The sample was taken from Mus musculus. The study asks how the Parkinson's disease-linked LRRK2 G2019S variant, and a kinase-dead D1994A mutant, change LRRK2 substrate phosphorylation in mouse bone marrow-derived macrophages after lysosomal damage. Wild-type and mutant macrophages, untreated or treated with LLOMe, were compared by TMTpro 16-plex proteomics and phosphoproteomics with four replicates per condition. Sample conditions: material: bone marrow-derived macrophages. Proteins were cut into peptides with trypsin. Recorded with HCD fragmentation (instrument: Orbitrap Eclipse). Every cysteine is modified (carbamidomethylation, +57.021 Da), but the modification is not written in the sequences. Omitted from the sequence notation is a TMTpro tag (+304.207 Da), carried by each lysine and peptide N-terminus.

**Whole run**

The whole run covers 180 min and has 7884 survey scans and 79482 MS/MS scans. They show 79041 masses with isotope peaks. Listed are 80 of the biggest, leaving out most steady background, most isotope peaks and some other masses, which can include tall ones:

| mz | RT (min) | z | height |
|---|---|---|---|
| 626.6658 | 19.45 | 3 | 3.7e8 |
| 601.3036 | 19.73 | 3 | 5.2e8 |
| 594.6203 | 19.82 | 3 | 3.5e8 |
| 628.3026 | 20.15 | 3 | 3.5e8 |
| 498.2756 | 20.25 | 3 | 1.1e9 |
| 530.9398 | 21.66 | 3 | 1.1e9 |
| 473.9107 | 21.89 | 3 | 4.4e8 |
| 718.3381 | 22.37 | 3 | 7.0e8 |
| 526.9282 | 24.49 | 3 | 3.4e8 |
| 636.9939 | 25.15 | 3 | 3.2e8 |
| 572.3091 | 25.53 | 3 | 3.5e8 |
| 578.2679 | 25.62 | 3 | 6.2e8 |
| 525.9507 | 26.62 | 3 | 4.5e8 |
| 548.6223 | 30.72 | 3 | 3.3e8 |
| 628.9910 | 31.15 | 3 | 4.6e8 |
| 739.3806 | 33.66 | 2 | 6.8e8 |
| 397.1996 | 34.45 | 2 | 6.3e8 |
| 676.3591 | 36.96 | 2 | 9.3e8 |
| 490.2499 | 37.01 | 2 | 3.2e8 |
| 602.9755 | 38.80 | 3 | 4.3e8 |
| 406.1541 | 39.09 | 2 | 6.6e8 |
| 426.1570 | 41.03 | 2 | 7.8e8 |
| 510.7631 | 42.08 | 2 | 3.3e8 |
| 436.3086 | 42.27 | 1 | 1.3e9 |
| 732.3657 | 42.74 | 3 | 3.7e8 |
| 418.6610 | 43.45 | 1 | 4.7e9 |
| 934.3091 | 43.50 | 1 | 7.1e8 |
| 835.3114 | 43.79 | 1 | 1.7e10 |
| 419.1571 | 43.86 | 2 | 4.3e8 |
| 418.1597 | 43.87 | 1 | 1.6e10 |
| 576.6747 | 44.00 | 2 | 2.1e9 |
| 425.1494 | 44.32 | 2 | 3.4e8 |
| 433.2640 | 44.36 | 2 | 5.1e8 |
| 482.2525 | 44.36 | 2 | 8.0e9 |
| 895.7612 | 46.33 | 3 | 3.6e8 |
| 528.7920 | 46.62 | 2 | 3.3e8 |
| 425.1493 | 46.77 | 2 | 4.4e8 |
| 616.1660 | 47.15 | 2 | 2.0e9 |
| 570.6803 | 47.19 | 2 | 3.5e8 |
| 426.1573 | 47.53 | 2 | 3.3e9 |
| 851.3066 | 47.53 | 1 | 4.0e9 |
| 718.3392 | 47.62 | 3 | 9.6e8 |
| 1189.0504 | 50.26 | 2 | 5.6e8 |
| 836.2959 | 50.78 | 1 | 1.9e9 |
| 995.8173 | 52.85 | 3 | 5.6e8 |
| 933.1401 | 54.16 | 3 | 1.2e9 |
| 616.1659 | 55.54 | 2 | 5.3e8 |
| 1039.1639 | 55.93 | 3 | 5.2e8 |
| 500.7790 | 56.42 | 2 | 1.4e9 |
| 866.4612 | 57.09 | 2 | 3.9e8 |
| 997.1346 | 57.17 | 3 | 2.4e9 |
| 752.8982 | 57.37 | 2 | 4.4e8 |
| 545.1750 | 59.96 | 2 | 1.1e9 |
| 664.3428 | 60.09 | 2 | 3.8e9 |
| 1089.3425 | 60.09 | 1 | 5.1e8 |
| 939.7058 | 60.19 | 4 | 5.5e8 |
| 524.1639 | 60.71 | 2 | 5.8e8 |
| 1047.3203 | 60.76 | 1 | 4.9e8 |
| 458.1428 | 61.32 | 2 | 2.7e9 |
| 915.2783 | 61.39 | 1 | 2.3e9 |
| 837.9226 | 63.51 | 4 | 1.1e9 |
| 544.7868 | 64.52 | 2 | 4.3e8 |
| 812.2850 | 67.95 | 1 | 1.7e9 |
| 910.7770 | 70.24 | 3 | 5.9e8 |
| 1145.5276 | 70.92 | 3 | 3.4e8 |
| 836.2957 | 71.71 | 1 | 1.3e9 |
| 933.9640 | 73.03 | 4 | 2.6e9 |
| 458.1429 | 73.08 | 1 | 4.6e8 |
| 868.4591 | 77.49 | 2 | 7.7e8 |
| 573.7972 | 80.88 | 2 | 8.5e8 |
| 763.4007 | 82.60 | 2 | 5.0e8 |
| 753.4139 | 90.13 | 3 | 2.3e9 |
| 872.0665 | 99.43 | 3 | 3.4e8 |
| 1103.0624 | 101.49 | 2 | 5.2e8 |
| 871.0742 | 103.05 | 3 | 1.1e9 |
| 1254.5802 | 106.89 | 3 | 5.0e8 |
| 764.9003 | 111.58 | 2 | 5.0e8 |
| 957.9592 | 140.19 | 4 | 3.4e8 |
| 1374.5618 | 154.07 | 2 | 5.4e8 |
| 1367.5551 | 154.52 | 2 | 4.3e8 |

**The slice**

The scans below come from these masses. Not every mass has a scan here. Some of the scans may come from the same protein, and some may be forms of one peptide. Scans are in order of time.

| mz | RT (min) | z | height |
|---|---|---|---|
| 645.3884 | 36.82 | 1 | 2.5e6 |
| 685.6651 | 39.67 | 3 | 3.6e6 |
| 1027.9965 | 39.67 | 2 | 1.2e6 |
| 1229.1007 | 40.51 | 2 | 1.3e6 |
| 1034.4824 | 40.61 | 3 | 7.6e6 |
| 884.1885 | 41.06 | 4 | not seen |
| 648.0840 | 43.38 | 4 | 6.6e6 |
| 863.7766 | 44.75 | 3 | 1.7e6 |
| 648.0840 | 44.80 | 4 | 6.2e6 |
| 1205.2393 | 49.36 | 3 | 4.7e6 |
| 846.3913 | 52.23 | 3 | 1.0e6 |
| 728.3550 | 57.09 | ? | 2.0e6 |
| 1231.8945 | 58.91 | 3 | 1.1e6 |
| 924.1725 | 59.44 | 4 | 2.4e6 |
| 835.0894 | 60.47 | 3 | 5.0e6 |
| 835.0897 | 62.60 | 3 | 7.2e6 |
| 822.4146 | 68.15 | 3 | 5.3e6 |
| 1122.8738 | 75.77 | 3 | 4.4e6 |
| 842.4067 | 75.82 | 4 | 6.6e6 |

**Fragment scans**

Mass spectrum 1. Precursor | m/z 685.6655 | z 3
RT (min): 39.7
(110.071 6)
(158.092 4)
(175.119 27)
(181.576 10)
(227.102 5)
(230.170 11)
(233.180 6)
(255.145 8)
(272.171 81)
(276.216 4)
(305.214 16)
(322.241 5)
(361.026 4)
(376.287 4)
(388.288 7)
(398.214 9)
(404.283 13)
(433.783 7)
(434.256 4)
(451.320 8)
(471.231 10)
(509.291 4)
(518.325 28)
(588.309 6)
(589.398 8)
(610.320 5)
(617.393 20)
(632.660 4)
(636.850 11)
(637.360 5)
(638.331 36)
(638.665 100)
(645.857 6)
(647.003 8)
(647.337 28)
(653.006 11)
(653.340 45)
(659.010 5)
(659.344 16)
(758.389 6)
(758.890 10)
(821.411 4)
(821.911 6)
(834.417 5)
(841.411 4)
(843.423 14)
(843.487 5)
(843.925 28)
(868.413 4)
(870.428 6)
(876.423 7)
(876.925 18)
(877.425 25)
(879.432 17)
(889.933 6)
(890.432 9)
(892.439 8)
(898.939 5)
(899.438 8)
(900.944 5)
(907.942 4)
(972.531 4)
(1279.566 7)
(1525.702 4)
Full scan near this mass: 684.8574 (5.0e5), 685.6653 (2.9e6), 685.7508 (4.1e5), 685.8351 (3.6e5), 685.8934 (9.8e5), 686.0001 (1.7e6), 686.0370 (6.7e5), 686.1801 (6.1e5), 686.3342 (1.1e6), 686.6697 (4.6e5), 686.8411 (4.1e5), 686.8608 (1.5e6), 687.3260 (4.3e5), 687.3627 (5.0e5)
Assignments: 175.12 = y1 +R; 272.17 = y2 +P; 404.28 = b1 +V; 518.33 = b2 +N; 617.39 = b3 +V; 843.49 = b5 +PE; 972.53 = b6 +E; 758.39 = b11(2+); 158.09 = y1-NH3; 255.15 = y2-NH3; 843.42 = b13-H3PO4(2+); 376.29 = a1; 589.40 = a3; 653.01 = prec-H3PO4(3+); 305.21 = cleaved tag; 758.89 = b11(2+) 13C; 843.93 = b13-H3PO4(2+) 13C
Proposed peptide: VNVPEESRNGETS(ph)PR (95%)

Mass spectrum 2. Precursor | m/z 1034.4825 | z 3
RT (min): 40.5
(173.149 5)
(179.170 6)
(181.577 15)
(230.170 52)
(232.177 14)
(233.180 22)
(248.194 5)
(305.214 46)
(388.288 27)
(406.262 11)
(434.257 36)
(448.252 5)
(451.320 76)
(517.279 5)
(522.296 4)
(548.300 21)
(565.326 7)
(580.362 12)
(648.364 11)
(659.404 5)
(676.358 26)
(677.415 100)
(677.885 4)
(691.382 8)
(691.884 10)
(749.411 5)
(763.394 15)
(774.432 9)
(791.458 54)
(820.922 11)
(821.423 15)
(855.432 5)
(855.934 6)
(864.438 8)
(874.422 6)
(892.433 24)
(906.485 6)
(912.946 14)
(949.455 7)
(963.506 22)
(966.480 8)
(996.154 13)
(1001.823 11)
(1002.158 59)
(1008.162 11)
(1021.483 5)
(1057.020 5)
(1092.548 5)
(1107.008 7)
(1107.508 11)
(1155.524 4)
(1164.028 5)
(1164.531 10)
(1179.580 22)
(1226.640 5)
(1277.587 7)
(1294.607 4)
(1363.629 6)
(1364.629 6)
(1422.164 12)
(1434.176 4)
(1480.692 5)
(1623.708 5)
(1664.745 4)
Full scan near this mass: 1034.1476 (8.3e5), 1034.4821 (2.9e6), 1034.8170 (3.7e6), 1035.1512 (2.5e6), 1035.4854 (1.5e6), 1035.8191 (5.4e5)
Assignments: 451.32 = y1 +K; 580.36 = y2 +E; 677.42 = y3 +P; 791.46 = y4 +N; 906.49 = y5 +D; 963.51 = y6 +G; 1092.55 = y7 +E; 1179.58 = y8 +S; 1294.61 = y9 +D; 434.26 = b1 +E; 548.30 = b2 +N; 676.36 = b3 +Q; 763.39 = b4 +S; 892.43 = b5 +E; 949.46 = b6 +G; 691.38 = b7(2+) +K; 820.92 = b10(2+) +GSD; 659.40 = y3-H2O; 774.43 = y4-NH3; 1363.63 = y10-H3PO4; 874.42 = b5-H2O; 855.43 = b11-H3PO4(2+); 912.95 = b12-H3PO4(2+); 1107.01 = b16-H3PO4(2+); 1164.03 = b17-H3PO4(2+); 406.26 = a1; 648.36 = a3; 864.44 = a5; 1001.82 = prec-H3PO4(3+); 305.21 = cleaved tag; 691.88 = b7(2+) 13C; 821.42 = b10(2+) 13C; 855.93 = b11-H3PO4(2+) 13C; 1107.51 = b16-H3PO4(2+) 13C; 1164.53 = b17-H3PO4(2+) 13C; 1364.63 = y10-H3PO4 13C
Proposed peptide: ENQSEGKGSDS(ph)DSEGDNPEK (90%); or ENQSEGKGS(ph)DSDSEGDNPEK (5%)
Localization is not certain.

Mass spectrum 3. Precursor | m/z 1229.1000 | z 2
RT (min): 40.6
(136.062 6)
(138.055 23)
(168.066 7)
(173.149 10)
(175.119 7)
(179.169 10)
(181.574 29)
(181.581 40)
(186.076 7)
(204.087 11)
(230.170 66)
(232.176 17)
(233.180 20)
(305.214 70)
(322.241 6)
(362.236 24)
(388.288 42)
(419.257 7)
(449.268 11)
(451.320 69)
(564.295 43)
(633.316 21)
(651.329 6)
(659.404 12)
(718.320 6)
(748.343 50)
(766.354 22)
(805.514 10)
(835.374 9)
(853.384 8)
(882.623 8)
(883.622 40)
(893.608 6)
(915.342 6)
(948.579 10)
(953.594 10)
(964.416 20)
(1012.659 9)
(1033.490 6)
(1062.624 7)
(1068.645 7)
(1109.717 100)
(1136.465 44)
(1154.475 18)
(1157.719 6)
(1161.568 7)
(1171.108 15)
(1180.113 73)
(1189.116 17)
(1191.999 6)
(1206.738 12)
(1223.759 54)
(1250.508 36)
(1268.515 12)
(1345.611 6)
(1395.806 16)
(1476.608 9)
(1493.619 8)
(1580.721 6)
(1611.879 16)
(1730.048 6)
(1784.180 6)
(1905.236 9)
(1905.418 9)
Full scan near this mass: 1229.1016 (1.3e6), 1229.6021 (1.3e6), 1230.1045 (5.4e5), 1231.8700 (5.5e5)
Assignments: 451.32 = y1 +K; 883.62 = y2 +K; 1012.66 = y3 +E; 1109.72 = y4 +P; 1223.76 = y5 +N; 1395.81 = y7 +GD; 362.24 = b1 +G; 449.27 = b2 +S; 564.30 = b3 +D; 651.33 = b4 +S; 766.35 = b5 +D; 1206.74 = y5-NH3; 633.32 = b4-H2O; 748.34 = b5-H2O; 835.37 = b6-H3PO4; 915.34 = b6-H2O; 964.42 = b7-H3PO4; 1136.47 = b9-H3PO4; 1250.51 = b10-H3PO4; 1476.61 = b12-H3PO4; 1180.11 = prec-H3PO4(2+); 659.40 = PEK internal; 305.21 = cleaved tag
Proposed peptide: GSDSDS(ph)EGDNPEKK (70%); or GSDS(ph)DSEGDNPEKK (30%)
Localization is not certain.

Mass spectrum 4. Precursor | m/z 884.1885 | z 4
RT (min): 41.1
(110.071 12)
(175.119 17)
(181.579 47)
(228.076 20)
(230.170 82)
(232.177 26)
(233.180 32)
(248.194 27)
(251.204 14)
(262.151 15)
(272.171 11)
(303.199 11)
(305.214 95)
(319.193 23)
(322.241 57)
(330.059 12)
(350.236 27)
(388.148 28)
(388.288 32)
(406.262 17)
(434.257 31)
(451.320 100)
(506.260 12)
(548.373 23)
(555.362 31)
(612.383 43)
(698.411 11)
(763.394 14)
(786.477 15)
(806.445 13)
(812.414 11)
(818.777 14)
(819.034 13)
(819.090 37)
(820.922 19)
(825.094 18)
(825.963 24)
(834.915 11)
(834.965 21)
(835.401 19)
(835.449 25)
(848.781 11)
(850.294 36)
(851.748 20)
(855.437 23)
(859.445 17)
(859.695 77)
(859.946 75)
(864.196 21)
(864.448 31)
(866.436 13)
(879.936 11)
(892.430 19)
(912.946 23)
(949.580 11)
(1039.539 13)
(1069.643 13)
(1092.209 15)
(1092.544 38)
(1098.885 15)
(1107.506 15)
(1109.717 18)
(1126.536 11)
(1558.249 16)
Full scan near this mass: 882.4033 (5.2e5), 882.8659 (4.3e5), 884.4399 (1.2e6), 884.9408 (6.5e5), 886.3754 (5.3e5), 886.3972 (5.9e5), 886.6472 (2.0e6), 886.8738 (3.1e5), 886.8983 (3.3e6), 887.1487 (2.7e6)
Relative to scan 2, the neutral mass is about 432.30 Da heavier. The peaks in common include that scan's b1, b4, b5, b10(2+) and y1. Moved by the same mass: scan 2's y3 to 1109.72 (y4 here).
Assignments: 451.32 = y1 +K; 1109.72 = y4 +PEK; 555.36 = y4(2+); 612.38 = y5(2+) +N; 698.41 = y7(2+) +GD; 806.45 = y9(2+) +SE; 434.26 = b1 +E; 763.39 = b4 +NQS; 892.43 = b5 +E; 820.92 = b10(2+); 812.41 = b10-NH3(2+); 855.44 = b11-H3PO4(2+); 912.95 = b12-H3PO4(2+); 406.26 = a1; 859.70 = prec-H3PO4(4+); 879.94 = prec-NH3(4+); 305.21 = cleaved tag; 859.95 = prec-H3PO4(4+) 13C
Proposed peptide: ENQSEGKGSDS(ph)DSEGDNPEKK (80%); or ENQSEGKGS(ph)DSDSEGDNPEKK (15%)
Localization is not certain.

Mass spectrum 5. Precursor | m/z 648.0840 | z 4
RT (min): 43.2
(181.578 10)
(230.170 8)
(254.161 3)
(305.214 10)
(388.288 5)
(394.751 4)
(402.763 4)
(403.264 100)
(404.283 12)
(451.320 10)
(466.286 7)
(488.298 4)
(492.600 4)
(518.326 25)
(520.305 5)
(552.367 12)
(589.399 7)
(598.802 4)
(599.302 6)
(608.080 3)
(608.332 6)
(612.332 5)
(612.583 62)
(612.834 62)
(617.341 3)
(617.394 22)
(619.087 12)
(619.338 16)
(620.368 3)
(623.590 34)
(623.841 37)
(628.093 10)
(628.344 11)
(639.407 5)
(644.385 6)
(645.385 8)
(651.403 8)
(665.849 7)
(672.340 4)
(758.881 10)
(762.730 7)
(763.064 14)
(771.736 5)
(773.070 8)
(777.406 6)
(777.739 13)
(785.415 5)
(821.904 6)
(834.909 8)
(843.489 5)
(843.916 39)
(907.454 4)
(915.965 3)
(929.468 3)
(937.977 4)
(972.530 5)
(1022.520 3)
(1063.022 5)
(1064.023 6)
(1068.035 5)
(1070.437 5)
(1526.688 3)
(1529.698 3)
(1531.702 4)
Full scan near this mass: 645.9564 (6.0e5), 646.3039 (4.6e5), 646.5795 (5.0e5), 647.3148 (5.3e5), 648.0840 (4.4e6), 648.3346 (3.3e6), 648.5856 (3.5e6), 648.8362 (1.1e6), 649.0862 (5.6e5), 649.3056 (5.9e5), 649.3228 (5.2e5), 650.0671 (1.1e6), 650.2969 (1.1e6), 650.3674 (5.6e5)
Against scan 1, this peptide measures about 534.33 Da heavier. The peaks in common include that scan's b1, b2, b3, b5 and b6.
Assignments: 451.32 = y1 +K; 552.37 = y2 +T; 403.26 = y4(2+) +PR; 404.28 = b1 +V; 518.33 = b2 +N; 617.39 = b3 +V; 843.49 = b5 +PE; 972.53 = b6 +E; 608.33 = b8(2+) +SR; 665.85 = b9(2+) +N(deam); 758.88 = b11(2+) +GE; 394.75 = y4-NH3(2+); 488.30 = y6-H3PO4(2+); 937.98 = y14-H3PO4(2+); 843.92 = b13-H3PO4(2+); 589.40 = a3; 623.59 = prec-H3PO4(4+); 254.16 = PR internal; 305.21 = cleaved tag; 623.84 = prec-H3PO4(4+) 13C
Proposed peptide: VNVPEESRN(deam)GETS(ph)PRTK (90%)

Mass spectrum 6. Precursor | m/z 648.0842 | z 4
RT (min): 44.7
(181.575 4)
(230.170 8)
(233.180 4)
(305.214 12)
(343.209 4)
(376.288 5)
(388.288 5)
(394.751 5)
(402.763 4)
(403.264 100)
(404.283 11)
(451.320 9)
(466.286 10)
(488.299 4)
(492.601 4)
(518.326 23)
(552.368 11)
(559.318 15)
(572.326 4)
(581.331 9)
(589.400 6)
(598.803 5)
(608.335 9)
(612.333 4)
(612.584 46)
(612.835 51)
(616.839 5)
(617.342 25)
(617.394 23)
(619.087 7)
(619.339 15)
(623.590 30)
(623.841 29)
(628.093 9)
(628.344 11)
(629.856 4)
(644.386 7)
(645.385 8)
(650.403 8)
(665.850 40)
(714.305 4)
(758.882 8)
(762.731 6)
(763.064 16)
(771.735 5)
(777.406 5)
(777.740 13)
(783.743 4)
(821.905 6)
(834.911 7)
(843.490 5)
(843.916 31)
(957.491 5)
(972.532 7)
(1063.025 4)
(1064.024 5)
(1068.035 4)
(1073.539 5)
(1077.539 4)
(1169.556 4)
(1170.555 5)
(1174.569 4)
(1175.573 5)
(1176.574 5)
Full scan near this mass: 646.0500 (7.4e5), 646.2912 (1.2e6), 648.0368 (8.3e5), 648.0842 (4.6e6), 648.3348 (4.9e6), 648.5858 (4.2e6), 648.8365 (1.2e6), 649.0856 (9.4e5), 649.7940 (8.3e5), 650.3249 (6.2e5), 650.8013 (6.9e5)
The same precursor as scan 5. The peaks in common include scan 5's b5, b6, b8(2+), b9(2+), b11(2+), y1, y2 and y4(2+).
Assignments: 451.32 = y1 +K; 552.37 = y2 +T; 403.26 = y4(2+) +PR; 404.28 = b1 +V; 518.33 = b2 +N; 617.39 = b3 +V; 843.49 = b5 +PE; 972.53 = b6 +E; 608.34 = b8(2+) +SR; 665.85 = b9(2+) +N(deam); 758.88 = b11(2+) +GE; 394.75 = y4-NH3(2+); 488.30 = y6-H3PO4(2+); 581.33 = y8-H3PO4(2+); 843.92 = b13-H3PO4(2+); 376.29 = a1; 589.40 = a3; 623.59 = prec-H3PO4(4+); 714.31 = PEESRN(deam) internal; 305.21 = cleaved tag; 623.84 = prec-H3PO4(4+) 13C
Proposed peptide: VNVPEESRN(deam)GETS(ph)PRTK (90%)

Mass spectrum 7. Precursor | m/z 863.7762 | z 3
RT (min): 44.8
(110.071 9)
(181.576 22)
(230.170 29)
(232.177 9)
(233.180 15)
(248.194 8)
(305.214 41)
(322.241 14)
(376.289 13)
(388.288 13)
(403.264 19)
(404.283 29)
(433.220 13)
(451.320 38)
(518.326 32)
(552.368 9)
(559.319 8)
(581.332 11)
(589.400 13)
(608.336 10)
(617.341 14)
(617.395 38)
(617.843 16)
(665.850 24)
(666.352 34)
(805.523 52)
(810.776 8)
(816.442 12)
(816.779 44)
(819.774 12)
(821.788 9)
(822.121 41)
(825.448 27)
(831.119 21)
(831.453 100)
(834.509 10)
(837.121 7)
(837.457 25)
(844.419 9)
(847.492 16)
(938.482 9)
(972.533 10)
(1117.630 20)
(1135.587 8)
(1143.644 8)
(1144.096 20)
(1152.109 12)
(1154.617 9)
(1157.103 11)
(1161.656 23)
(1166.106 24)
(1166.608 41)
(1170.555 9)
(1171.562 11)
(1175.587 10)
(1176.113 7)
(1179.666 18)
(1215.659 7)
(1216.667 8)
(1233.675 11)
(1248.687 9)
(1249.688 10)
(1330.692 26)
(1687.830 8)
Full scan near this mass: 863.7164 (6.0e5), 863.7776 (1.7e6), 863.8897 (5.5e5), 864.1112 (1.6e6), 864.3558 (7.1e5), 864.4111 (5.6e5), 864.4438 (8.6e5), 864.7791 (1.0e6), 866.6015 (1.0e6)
The same neutral mass as scan 5, in a different charge state, but 2 min later. Recurring here: scan 5's b2, b3, b6, b8(2+), b9(2+), y1, y2 and y4(2+).
Assignments: 451.32 = y1 +K; 552.37 = y2 +T; 805.52 = y4 +PR; 403.26 = y4(2+); 404.28 = b1 +V; 518.33 = b2 +N; 617.40 = b3 +V; 972.53 = b6 +PEE; 1215.66 = b8 +SR; 608.34 = b8(2+); 1330.69 = b9 +N(deam); 665.85 = b9(2+); 1161.66 = y8-H3PO4; 581.33 = y8-H3PO4(2+); 376.29 = a1; 589.40 = a3; 831.12 = prec-H3PO4(3+); 305.21 = cleaved tag; 666.35 = b9(2+) 13C; 1216.67 = b8 13C
Proposed peptide: VNVPEESRN(deam)GETS(ph)PRTK (80%); or other (20%)

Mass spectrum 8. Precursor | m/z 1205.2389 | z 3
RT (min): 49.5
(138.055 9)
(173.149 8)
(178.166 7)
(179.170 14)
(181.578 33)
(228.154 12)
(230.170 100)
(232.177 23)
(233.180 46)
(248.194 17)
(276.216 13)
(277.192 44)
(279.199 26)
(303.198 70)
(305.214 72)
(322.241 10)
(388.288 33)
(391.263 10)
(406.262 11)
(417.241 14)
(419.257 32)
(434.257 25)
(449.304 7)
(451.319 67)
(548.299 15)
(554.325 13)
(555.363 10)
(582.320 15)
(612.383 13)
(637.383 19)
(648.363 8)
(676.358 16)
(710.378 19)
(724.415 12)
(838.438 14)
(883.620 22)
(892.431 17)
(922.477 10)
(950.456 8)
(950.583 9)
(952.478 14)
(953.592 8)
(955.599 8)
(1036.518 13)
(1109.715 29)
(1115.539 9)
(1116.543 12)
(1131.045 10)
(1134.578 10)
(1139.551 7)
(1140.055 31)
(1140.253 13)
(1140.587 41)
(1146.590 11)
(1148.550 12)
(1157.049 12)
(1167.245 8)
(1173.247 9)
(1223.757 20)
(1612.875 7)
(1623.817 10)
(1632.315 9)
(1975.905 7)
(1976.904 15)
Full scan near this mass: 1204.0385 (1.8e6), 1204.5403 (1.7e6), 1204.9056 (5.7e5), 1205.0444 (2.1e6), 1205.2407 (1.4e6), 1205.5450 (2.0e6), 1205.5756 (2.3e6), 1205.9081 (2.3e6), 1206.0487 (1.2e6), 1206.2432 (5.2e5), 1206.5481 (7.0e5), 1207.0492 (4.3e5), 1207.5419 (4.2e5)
Assignments: 451.32 = y1 +K; 883.62 = y2 +K; 1109.72 = y4 +PE; 555.36 = y4(2+); 1223.76 = y5 +N; 612.38 = y5(2+); 434.26 = b1 +E; 548.30 = b2 +N; 676.36 = b3 +Q; 892.43 = b5 +SE; 406.26 = a1; 648.36 = a3; 305.21 = cleaved tag
Proposed peptide: ENQSEGKGS(ph)DS(ph)DSEGDNPEKK (30%); or ENQSEGKGSDS(ph)DS(ph)EGDNPEKK (25%); or ENQSEGKGS(ph)DSDS(ph)EGDNPEKK (20%); or other (25%)
Localization is not certain.

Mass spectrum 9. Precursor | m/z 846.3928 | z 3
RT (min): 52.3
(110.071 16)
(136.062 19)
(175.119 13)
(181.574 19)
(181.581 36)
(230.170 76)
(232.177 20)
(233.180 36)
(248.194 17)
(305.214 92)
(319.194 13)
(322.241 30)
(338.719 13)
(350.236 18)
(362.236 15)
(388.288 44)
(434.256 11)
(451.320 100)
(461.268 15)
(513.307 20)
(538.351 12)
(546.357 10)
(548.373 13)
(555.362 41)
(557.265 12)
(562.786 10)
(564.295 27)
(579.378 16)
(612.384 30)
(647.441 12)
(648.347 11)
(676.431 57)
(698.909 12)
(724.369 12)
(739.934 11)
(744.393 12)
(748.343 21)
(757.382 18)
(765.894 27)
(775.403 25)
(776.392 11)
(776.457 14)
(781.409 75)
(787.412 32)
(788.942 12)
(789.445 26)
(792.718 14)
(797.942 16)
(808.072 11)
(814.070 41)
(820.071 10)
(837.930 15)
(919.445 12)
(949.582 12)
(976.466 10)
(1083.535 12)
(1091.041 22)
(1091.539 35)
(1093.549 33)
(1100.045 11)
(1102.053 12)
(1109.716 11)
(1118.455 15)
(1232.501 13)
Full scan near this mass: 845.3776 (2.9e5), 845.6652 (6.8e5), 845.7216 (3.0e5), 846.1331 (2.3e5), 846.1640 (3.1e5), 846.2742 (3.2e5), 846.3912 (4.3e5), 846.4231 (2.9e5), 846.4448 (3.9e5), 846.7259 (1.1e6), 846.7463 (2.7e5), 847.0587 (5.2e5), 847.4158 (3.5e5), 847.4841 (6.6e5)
Assignments: 451.32 = y1 +K; 1109.72 = y4 +PEK; 555.36 = y4(2+); 612.38 = y5(2+) +N; 362.24 = b1 +G; 564.30 = b3 +SD; 546.36 = y4-H2O(2+); 748.34 = b5-H3PO4; 305.21 = cleaved tag
Proposed peptide: GSDS(ph)DS(ph)EGDNPEKK (90%)

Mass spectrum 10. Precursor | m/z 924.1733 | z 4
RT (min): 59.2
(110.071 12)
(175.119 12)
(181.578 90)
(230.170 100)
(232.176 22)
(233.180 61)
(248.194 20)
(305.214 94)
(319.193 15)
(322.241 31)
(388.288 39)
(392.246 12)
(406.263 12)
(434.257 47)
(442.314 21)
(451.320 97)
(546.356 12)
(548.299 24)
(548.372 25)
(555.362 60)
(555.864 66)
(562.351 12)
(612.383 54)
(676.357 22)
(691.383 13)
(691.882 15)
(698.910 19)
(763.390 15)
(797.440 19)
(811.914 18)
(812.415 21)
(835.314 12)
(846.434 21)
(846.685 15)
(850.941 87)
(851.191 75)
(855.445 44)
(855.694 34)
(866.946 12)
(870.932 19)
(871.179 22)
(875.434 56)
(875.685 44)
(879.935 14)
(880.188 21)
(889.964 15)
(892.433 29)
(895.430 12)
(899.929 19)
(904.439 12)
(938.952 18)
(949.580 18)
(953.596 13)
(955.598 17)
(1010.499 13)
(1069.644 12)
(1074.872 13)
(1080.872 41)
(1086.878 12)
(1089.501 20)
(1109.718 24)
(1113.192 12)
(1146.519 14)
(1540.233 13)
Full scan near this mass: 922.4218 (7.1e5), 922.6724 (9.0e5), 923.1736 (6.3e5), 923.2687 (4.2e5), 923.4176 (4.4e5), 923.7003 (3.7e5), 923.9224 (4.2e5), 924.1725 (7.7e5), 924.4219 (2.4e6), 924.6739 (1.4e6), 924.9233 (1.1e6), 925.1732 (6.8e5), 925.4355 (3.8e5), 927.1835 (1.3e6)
Relative to scan 2, this peptide measures about 592.24 Da heavier. Shared peaks include scan 2's b1, b2, b3, b4, b5, b7(2+) and y1.
Assignments: 451.32 = y1 +K; 442.31 = y2(2+) +K; 1109.72 = y4 +PE; 555.36 = y4(2+); 612.38 = y5(2+) +N; 846.43 = y9(2+); 434.26 = b1 +E; 548.30 = b2 +N; 676.36 = b3 +Q; 763.39 = b4 +S; 892.43 = b5 +E; 691.38 = b7(2+) +GK; 546.36 = y4-H2O(2+); 797.44 = y9-H3PO4(2+); 811.91 = b10-H3PO4(2+); 406.26 = a1; 305.21 = cleaved tag; 555.86 = y4(2+) 13C; 691.88 = b7(2+) 13C; 812.42 = b10-H3PO4(2+) 13C
Proposed peptide: ENQSEGKGS(ph)DS(ph)DS(ph)EGDNPEKK (95%)

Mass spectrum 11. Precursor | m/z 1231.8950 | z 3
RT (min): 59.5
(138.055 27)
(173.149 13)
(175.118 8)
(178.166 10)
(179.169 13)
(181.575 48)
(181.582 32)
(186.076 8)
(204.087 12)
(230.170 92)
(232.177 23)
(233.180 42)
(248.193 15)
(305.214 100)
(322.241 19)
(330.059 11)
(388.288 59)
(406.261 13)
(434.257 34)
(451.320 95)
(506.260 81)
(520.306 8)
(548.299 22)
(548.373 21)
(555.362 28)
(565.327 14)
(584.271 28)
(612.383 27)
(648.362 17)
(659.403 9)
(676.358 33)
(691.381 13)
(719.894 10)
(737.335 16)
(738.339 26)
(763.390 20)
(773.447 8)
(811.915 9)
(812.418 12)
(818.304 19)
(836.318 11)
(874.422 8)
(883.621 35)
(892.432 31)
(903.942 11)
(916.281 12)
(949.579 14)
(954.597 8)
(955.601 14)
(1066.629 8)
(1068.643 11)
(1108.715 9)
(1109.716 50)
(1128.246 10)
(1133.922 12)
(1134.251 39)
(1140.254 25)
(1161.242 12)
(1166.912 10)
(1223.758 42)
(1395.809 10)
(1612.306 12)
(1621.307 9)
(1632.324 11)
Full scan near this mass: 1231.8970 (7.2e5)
Same neutral mass as scan 10, at another charge and at about the same time. Recurring here: that scan's b3, b4, b5, b7(2+), y1, y4, y4(2+) and y5(2+).
Assignments: 451.32 = y1 +K; 883.62 = y2 +K; 1109.72 = y4 +PE; 555.36 = y4(2+); 1223.76 = y5 +N; 612.38 = y5(2+); 1395.81 = y7 +GD; 903.94 = y10(2+) +DS(ph)E; 434.26 = b1 +E; 548.30 = b2 +N; 676.36 = b3 +Q; 763.39 = b4 +S; 892.43 = b5 +E; 691.38 = b7(2+) +GK; 719.89 = b8(2+) +G; 874.42 = b5-H2O; 811.92 = b10-H3PO4(2+); 406.26 = a1; 520.31 = a2; 648.36 = a3; 659.40 = PEK internal; 773.45 = NPEK internal; 305.21 = cleaved tag; 812.42 = b10-H3PO4(2+) 13C
Proposed peptide: ENQSEGKGS(ph)DS(ph)DS(ph)EGDNPEKK (95%)

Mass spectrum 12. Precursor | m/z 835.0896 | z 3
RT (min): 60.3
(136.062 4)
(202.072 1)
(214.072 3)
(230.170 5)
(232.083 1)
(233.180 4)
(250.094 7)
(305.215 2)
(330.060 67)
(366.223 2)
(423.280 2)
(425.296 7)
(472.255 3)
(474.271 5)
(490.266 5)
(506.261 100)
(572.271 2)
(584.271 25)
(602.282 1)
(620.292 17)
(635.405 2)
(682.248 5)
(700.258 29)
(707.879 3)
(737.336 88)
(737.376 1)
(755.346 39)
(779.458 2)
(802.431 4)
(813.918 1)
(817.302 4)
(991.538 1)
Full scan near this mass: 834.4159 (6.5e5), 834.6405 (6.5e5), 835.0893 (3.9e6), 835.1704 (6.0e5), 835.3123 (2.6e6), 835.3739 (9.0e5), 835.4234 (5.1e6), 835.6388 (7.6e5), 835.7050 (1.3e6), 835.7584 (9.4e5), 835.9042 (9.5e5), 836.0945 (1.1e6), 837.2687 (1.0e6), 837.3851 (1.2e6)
Assignments: 635.41 = y3 +PSK; 779.46 = y5 +GS; 991.54 = y7 +PD; 707.88 = b10-H3PO4(2+); 813.92 = b12-H3PO4(2+); 802.43 = prec-H3PO4(3+); 305.22 = cleaved tag
Proposed peptide: SPERTEEVLS(ph)PDGSPSK (55%); or S(ph)PERTEEVLSPDGSPSK (5%); or other (40%)
Localization is not certain.

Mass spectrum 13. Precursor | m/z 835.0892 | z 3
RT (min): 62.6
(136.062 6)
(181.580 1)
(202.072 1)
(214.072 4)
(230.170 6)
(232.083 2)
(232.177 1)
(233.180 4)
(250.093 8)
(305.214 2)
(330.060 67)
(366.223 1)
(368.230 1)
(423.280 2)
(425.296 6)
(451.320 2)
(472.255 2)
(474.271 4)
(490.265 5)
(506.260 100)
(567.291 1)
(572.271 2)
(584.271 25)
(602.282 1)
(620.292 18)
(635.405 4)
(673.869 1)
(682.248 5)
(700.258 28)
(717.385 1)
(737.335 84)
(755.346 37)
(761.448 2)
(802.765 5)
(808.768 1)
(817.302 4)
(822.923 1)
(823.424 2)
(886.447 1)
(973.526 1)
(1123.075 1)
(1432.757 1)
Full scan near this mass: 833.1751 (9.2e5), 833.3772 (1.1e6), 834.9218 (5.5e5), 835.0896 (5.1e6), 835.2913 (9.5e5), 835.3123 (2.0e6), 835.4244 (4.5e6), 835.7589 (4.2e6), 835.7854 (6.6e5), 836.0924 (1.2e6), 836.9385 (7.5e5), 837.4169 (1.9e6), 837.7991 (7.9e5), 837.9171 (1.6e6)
Assignments: 451.32 = y1 +K; 635.41 = y3 +PS; 567.29 = b7(2+); 1432.76 = b10 +VLS; 822.92 = b12(2+) +PD; 761.45 = y5-H3PO4; 973.53 = y7-H3PO4; 305.21 = cleaved tag; 823.42 = b12(2+) 13C
Proposed peptide: SPERTEEVLSPDGS(ph)PSK (85%); or other (15%)

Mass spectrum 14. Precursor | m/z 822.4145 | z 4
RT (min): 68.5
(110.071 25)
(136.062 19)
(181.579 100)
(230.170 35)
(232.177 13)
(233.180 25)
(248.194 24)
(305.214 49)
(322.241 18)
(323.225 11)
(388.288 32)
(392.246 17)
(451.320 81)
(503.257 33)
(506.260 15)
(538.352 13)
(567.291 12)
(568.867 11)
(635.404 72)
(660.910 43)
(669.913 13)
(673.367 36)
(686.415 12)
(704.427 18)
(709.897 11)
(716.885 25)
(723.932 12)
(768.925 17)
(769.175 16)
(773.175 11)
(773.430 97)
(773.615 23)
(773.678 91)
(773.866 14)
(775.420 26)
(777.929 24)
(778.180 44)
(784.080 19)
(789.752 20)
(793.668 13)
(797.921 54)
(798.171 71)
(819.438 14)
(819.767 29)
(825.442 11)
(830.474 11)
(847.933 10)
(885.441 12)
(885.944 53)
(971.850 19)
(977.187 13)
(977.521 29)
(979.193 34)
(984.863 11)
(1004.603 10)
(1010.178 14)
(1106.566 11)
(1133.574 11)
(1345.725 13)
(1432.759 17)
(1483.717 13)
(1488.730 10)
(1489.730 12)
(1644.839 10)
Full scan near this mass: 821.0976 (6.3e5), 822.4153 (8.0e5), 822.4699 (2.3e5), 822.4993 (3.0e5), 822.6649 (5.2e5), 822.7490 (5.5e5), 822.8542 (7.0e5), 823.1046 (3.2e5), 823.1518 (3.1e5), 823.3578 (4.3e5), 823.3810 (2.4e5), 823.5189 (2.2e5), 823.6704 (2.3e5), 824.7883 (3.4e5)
Compared with scan 13, this peptide measures about 783.38 Da heavier. The peaks in common include scan 13's b7(2+), b10, y1 and y3.
Assignments: 451.32 = y1 +K; 538.35 = y2 +S; 635.40 = y3 +P; 709.90 = y7(2+); 392.25 = b1 +S; 1133.57 = b7; 567.29 = b7(2+); 1345.73 = b9 +VL; 673.37 = b9(2+); 1432.76 = b10 +S; 716.89 = b10(2+); 1644.84 = b12 +PD; 704.43 = y4-H3PO4; 568.87 = y5-H3PO4(2+); 660.91 = y7-H3PO4(2+); 885.94 = b14-H3PO4(2+); 797.92 = prec-H3PO4(4+); 305.21 = cleaved tag; 798.17 = prec-H3PO4(4+) 13C
Proposed peptide: SPERTEEVLSPDGS(ph)PSKS(ph)PSK (99%)

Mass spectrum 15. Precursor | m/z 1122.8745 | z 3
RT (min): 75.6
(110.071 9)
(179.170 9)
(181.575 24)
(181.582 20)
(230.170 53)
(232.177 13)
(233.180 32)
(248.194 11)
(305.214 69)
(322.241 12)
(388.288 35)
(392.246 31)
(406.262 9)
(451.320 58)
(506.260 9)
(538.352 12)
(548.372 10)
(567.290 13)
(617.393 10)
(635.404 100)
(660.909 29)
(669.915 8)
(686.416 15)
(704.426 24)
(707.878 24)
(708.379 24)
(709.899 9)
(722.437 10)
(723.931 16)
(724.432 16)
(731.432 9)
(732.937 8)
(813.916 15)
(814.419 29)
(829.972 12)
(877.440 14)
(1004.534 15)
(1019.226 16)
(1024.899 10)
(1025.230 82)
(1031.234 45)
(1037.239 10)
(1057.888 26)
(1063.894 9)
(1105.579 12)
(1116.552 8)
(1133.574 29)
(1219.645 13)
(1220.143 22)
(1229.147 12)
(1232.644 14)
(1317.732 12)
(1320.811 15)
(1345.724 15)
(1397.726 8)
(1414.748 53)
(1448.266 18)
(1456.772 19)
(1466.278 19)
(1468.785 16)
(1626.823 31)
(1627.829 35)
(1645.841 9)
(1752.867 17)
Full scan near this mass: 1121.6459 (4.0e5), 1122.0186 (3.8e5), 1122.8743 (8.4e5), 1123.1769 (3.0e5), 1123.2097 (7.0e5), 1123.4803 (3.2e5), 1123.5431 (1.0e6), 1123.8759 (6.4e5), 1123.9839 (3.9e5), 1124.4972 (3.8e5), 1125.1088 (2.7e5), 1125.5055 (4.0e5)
Assignments: no ion series assigned
Proposed peptide: no confident match

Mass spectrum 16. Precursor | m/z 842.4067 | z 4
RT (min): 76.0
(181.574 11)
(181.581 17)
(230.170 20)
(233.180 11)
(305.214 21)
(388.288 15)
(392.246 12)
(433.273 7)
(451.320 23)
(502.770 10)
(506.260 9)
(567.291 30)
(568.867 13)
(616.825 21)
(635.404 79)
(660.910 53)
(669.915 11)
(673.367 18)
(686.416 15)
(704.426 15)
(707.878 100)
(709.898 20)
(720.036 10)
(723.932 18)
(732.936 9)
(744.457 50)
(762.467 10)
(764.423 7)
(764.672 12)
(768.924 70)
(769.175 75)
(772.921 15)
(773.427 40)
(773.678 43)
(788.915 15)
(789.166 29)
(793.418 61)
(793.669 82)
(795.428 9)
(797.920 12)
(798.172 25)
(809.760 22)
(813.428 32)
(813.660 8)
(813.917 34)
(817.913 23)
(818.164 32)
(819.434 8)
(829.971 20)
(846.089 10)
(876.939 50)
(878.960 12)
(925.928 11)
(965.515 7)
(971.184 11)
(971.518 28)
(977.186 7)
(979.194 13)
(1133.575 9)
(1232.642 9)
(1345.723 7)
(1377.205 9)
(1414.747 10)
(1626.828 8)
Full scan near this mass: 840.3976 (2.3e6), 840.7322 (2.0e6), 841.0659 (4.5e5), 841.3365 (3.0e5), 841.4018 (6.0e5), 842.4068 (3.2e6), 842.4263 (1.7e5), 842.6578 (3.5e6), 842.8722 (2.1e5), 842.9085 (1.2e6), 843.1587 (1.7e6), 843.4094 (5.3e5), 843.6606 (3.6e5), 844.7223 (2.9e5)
Relative to scan 14, the neutral mass is about 79.97 Da heavier. The peaks in common include scan 14's b1, b7, b7(2+), b9, b9(2+), y1, y3 and y7(2+).
Assignments: 451.32 = y1 +K; 635.40 = y3 +PS; 709.90 = y7(2+); 392.25 = b1 +S; 502.77 = b6(2+); 1133.58 = b7 +E; 567.29 = b7(2+); 1232.64 = b8 +V; 616.83 = b8(2+); 1345.72 = b9 +L; 673.37 = b9(2+); 704.43 = y4-H3PO4; 568.87 = y5-H3PO4(2+); 660.91 = y7-H3PO4(2+); 772.92 = y9-H3PO4(2+); 878.96 = y11-H3PO4(2+); 1414.75 = b10-H3PO4; 707.88 = b10-H3PO4(2+); 1626.83 = b12-H3PO4; 813.92 = b12-H3PO4(2+); 925.93 = b14-H3PO4(2+); 817.91 = prec-H3PO4(4+); 305.21 = cleaved tag; 818.16 = prec-H3PO4(4+) 13C
Proposed peptide: SPERTEEVLS(ph)PDGS(ph)PSKS(ph)PSK (98%)

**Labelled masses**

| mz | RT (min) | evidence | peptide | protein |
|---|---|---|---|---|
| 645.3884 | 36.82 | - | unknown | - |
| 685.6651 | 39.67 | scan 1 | VNVPEESRNGETS(ph)PR | Add3 |
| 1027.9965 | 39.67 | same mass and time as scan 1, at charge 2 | VNVPEESRNGETS(ph)PR | Add3 |
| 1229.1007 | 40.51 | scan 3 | GSDSDS(ph)EGDNPEKK (site uncertain) | Vps4a |
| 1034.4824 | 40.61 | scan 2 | ENQSEGKGSDS(ph)DSEGDNPEK (site uncertain) | Vps4a |
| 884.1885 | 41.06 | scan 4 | ENQSEGKGSDS(ph)DSEGDNPEKK (site uncertain) | Vps4a |
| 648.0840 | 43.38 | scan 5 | VNVPEESRN(deam)GETS(ph)PRTK | Add3 |
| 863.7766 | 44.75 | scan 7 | VNVPEESRN(deam)GETS(ph)PRTK (uncertain) | Add3, if the peptide is right |
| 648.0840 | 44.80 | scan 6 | VNVPEESRN(deam)GETS(ph)PRTK | Add3 |
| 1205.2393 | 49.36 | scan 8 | ENQSEGKGS(ph)DS(ph)DSEGDNPEKK (only a guess) | Vps4a, if the peptide is right |
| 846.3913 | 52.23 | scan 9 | GSDS(ph)DS(ph)EGDNPEKK | Vps4a |
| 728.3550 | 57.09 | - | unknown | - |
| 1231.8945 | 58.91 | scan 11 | ENQSEGKGS(ph)DS(ph)DS(ph)EGDNPEKK | Vps4a |
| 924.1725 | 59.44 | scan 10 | ENQSEGKGS(ph)DS(ph)DS(ph)EGDNPEKK | Vps4a |
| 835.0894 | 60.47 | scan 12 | SPERTEEVLS(ph)PDGSPSK (uncertain) | Add3, if the peptide is right |
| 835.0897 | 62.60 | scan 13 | SPERTEEVLSPDGS(ph)PSK | Add3 |
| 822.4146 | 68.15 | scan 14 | SPERTEEVLSPDGS(ph)PSKS(ph)PSK | Add3 |
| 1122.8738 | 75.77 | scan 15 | unknown | - |
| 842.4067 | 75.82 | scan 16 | SPERTEEVLS(ph)PDGS(ph)PSKS(ph)PSK | Add3 |

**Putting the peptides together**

- Scans 1, 5, 6, 13, 14 and 16: 4 peptides of Gamma-adducin (Add3, Q9QYB5). These scans cover residues 449-465 and 664-684 of its 706 residues. Scans 7 and 12 may belong here too.
- Scans 2, 3, 4, 9, 10 and 11: 3 peptides of Vacuolar protein sorting-associated protein 4A (Vps4a, Q8VEJ9). These scans cover residues 87-107 of its 437 residues. Scan 8 may belong here too.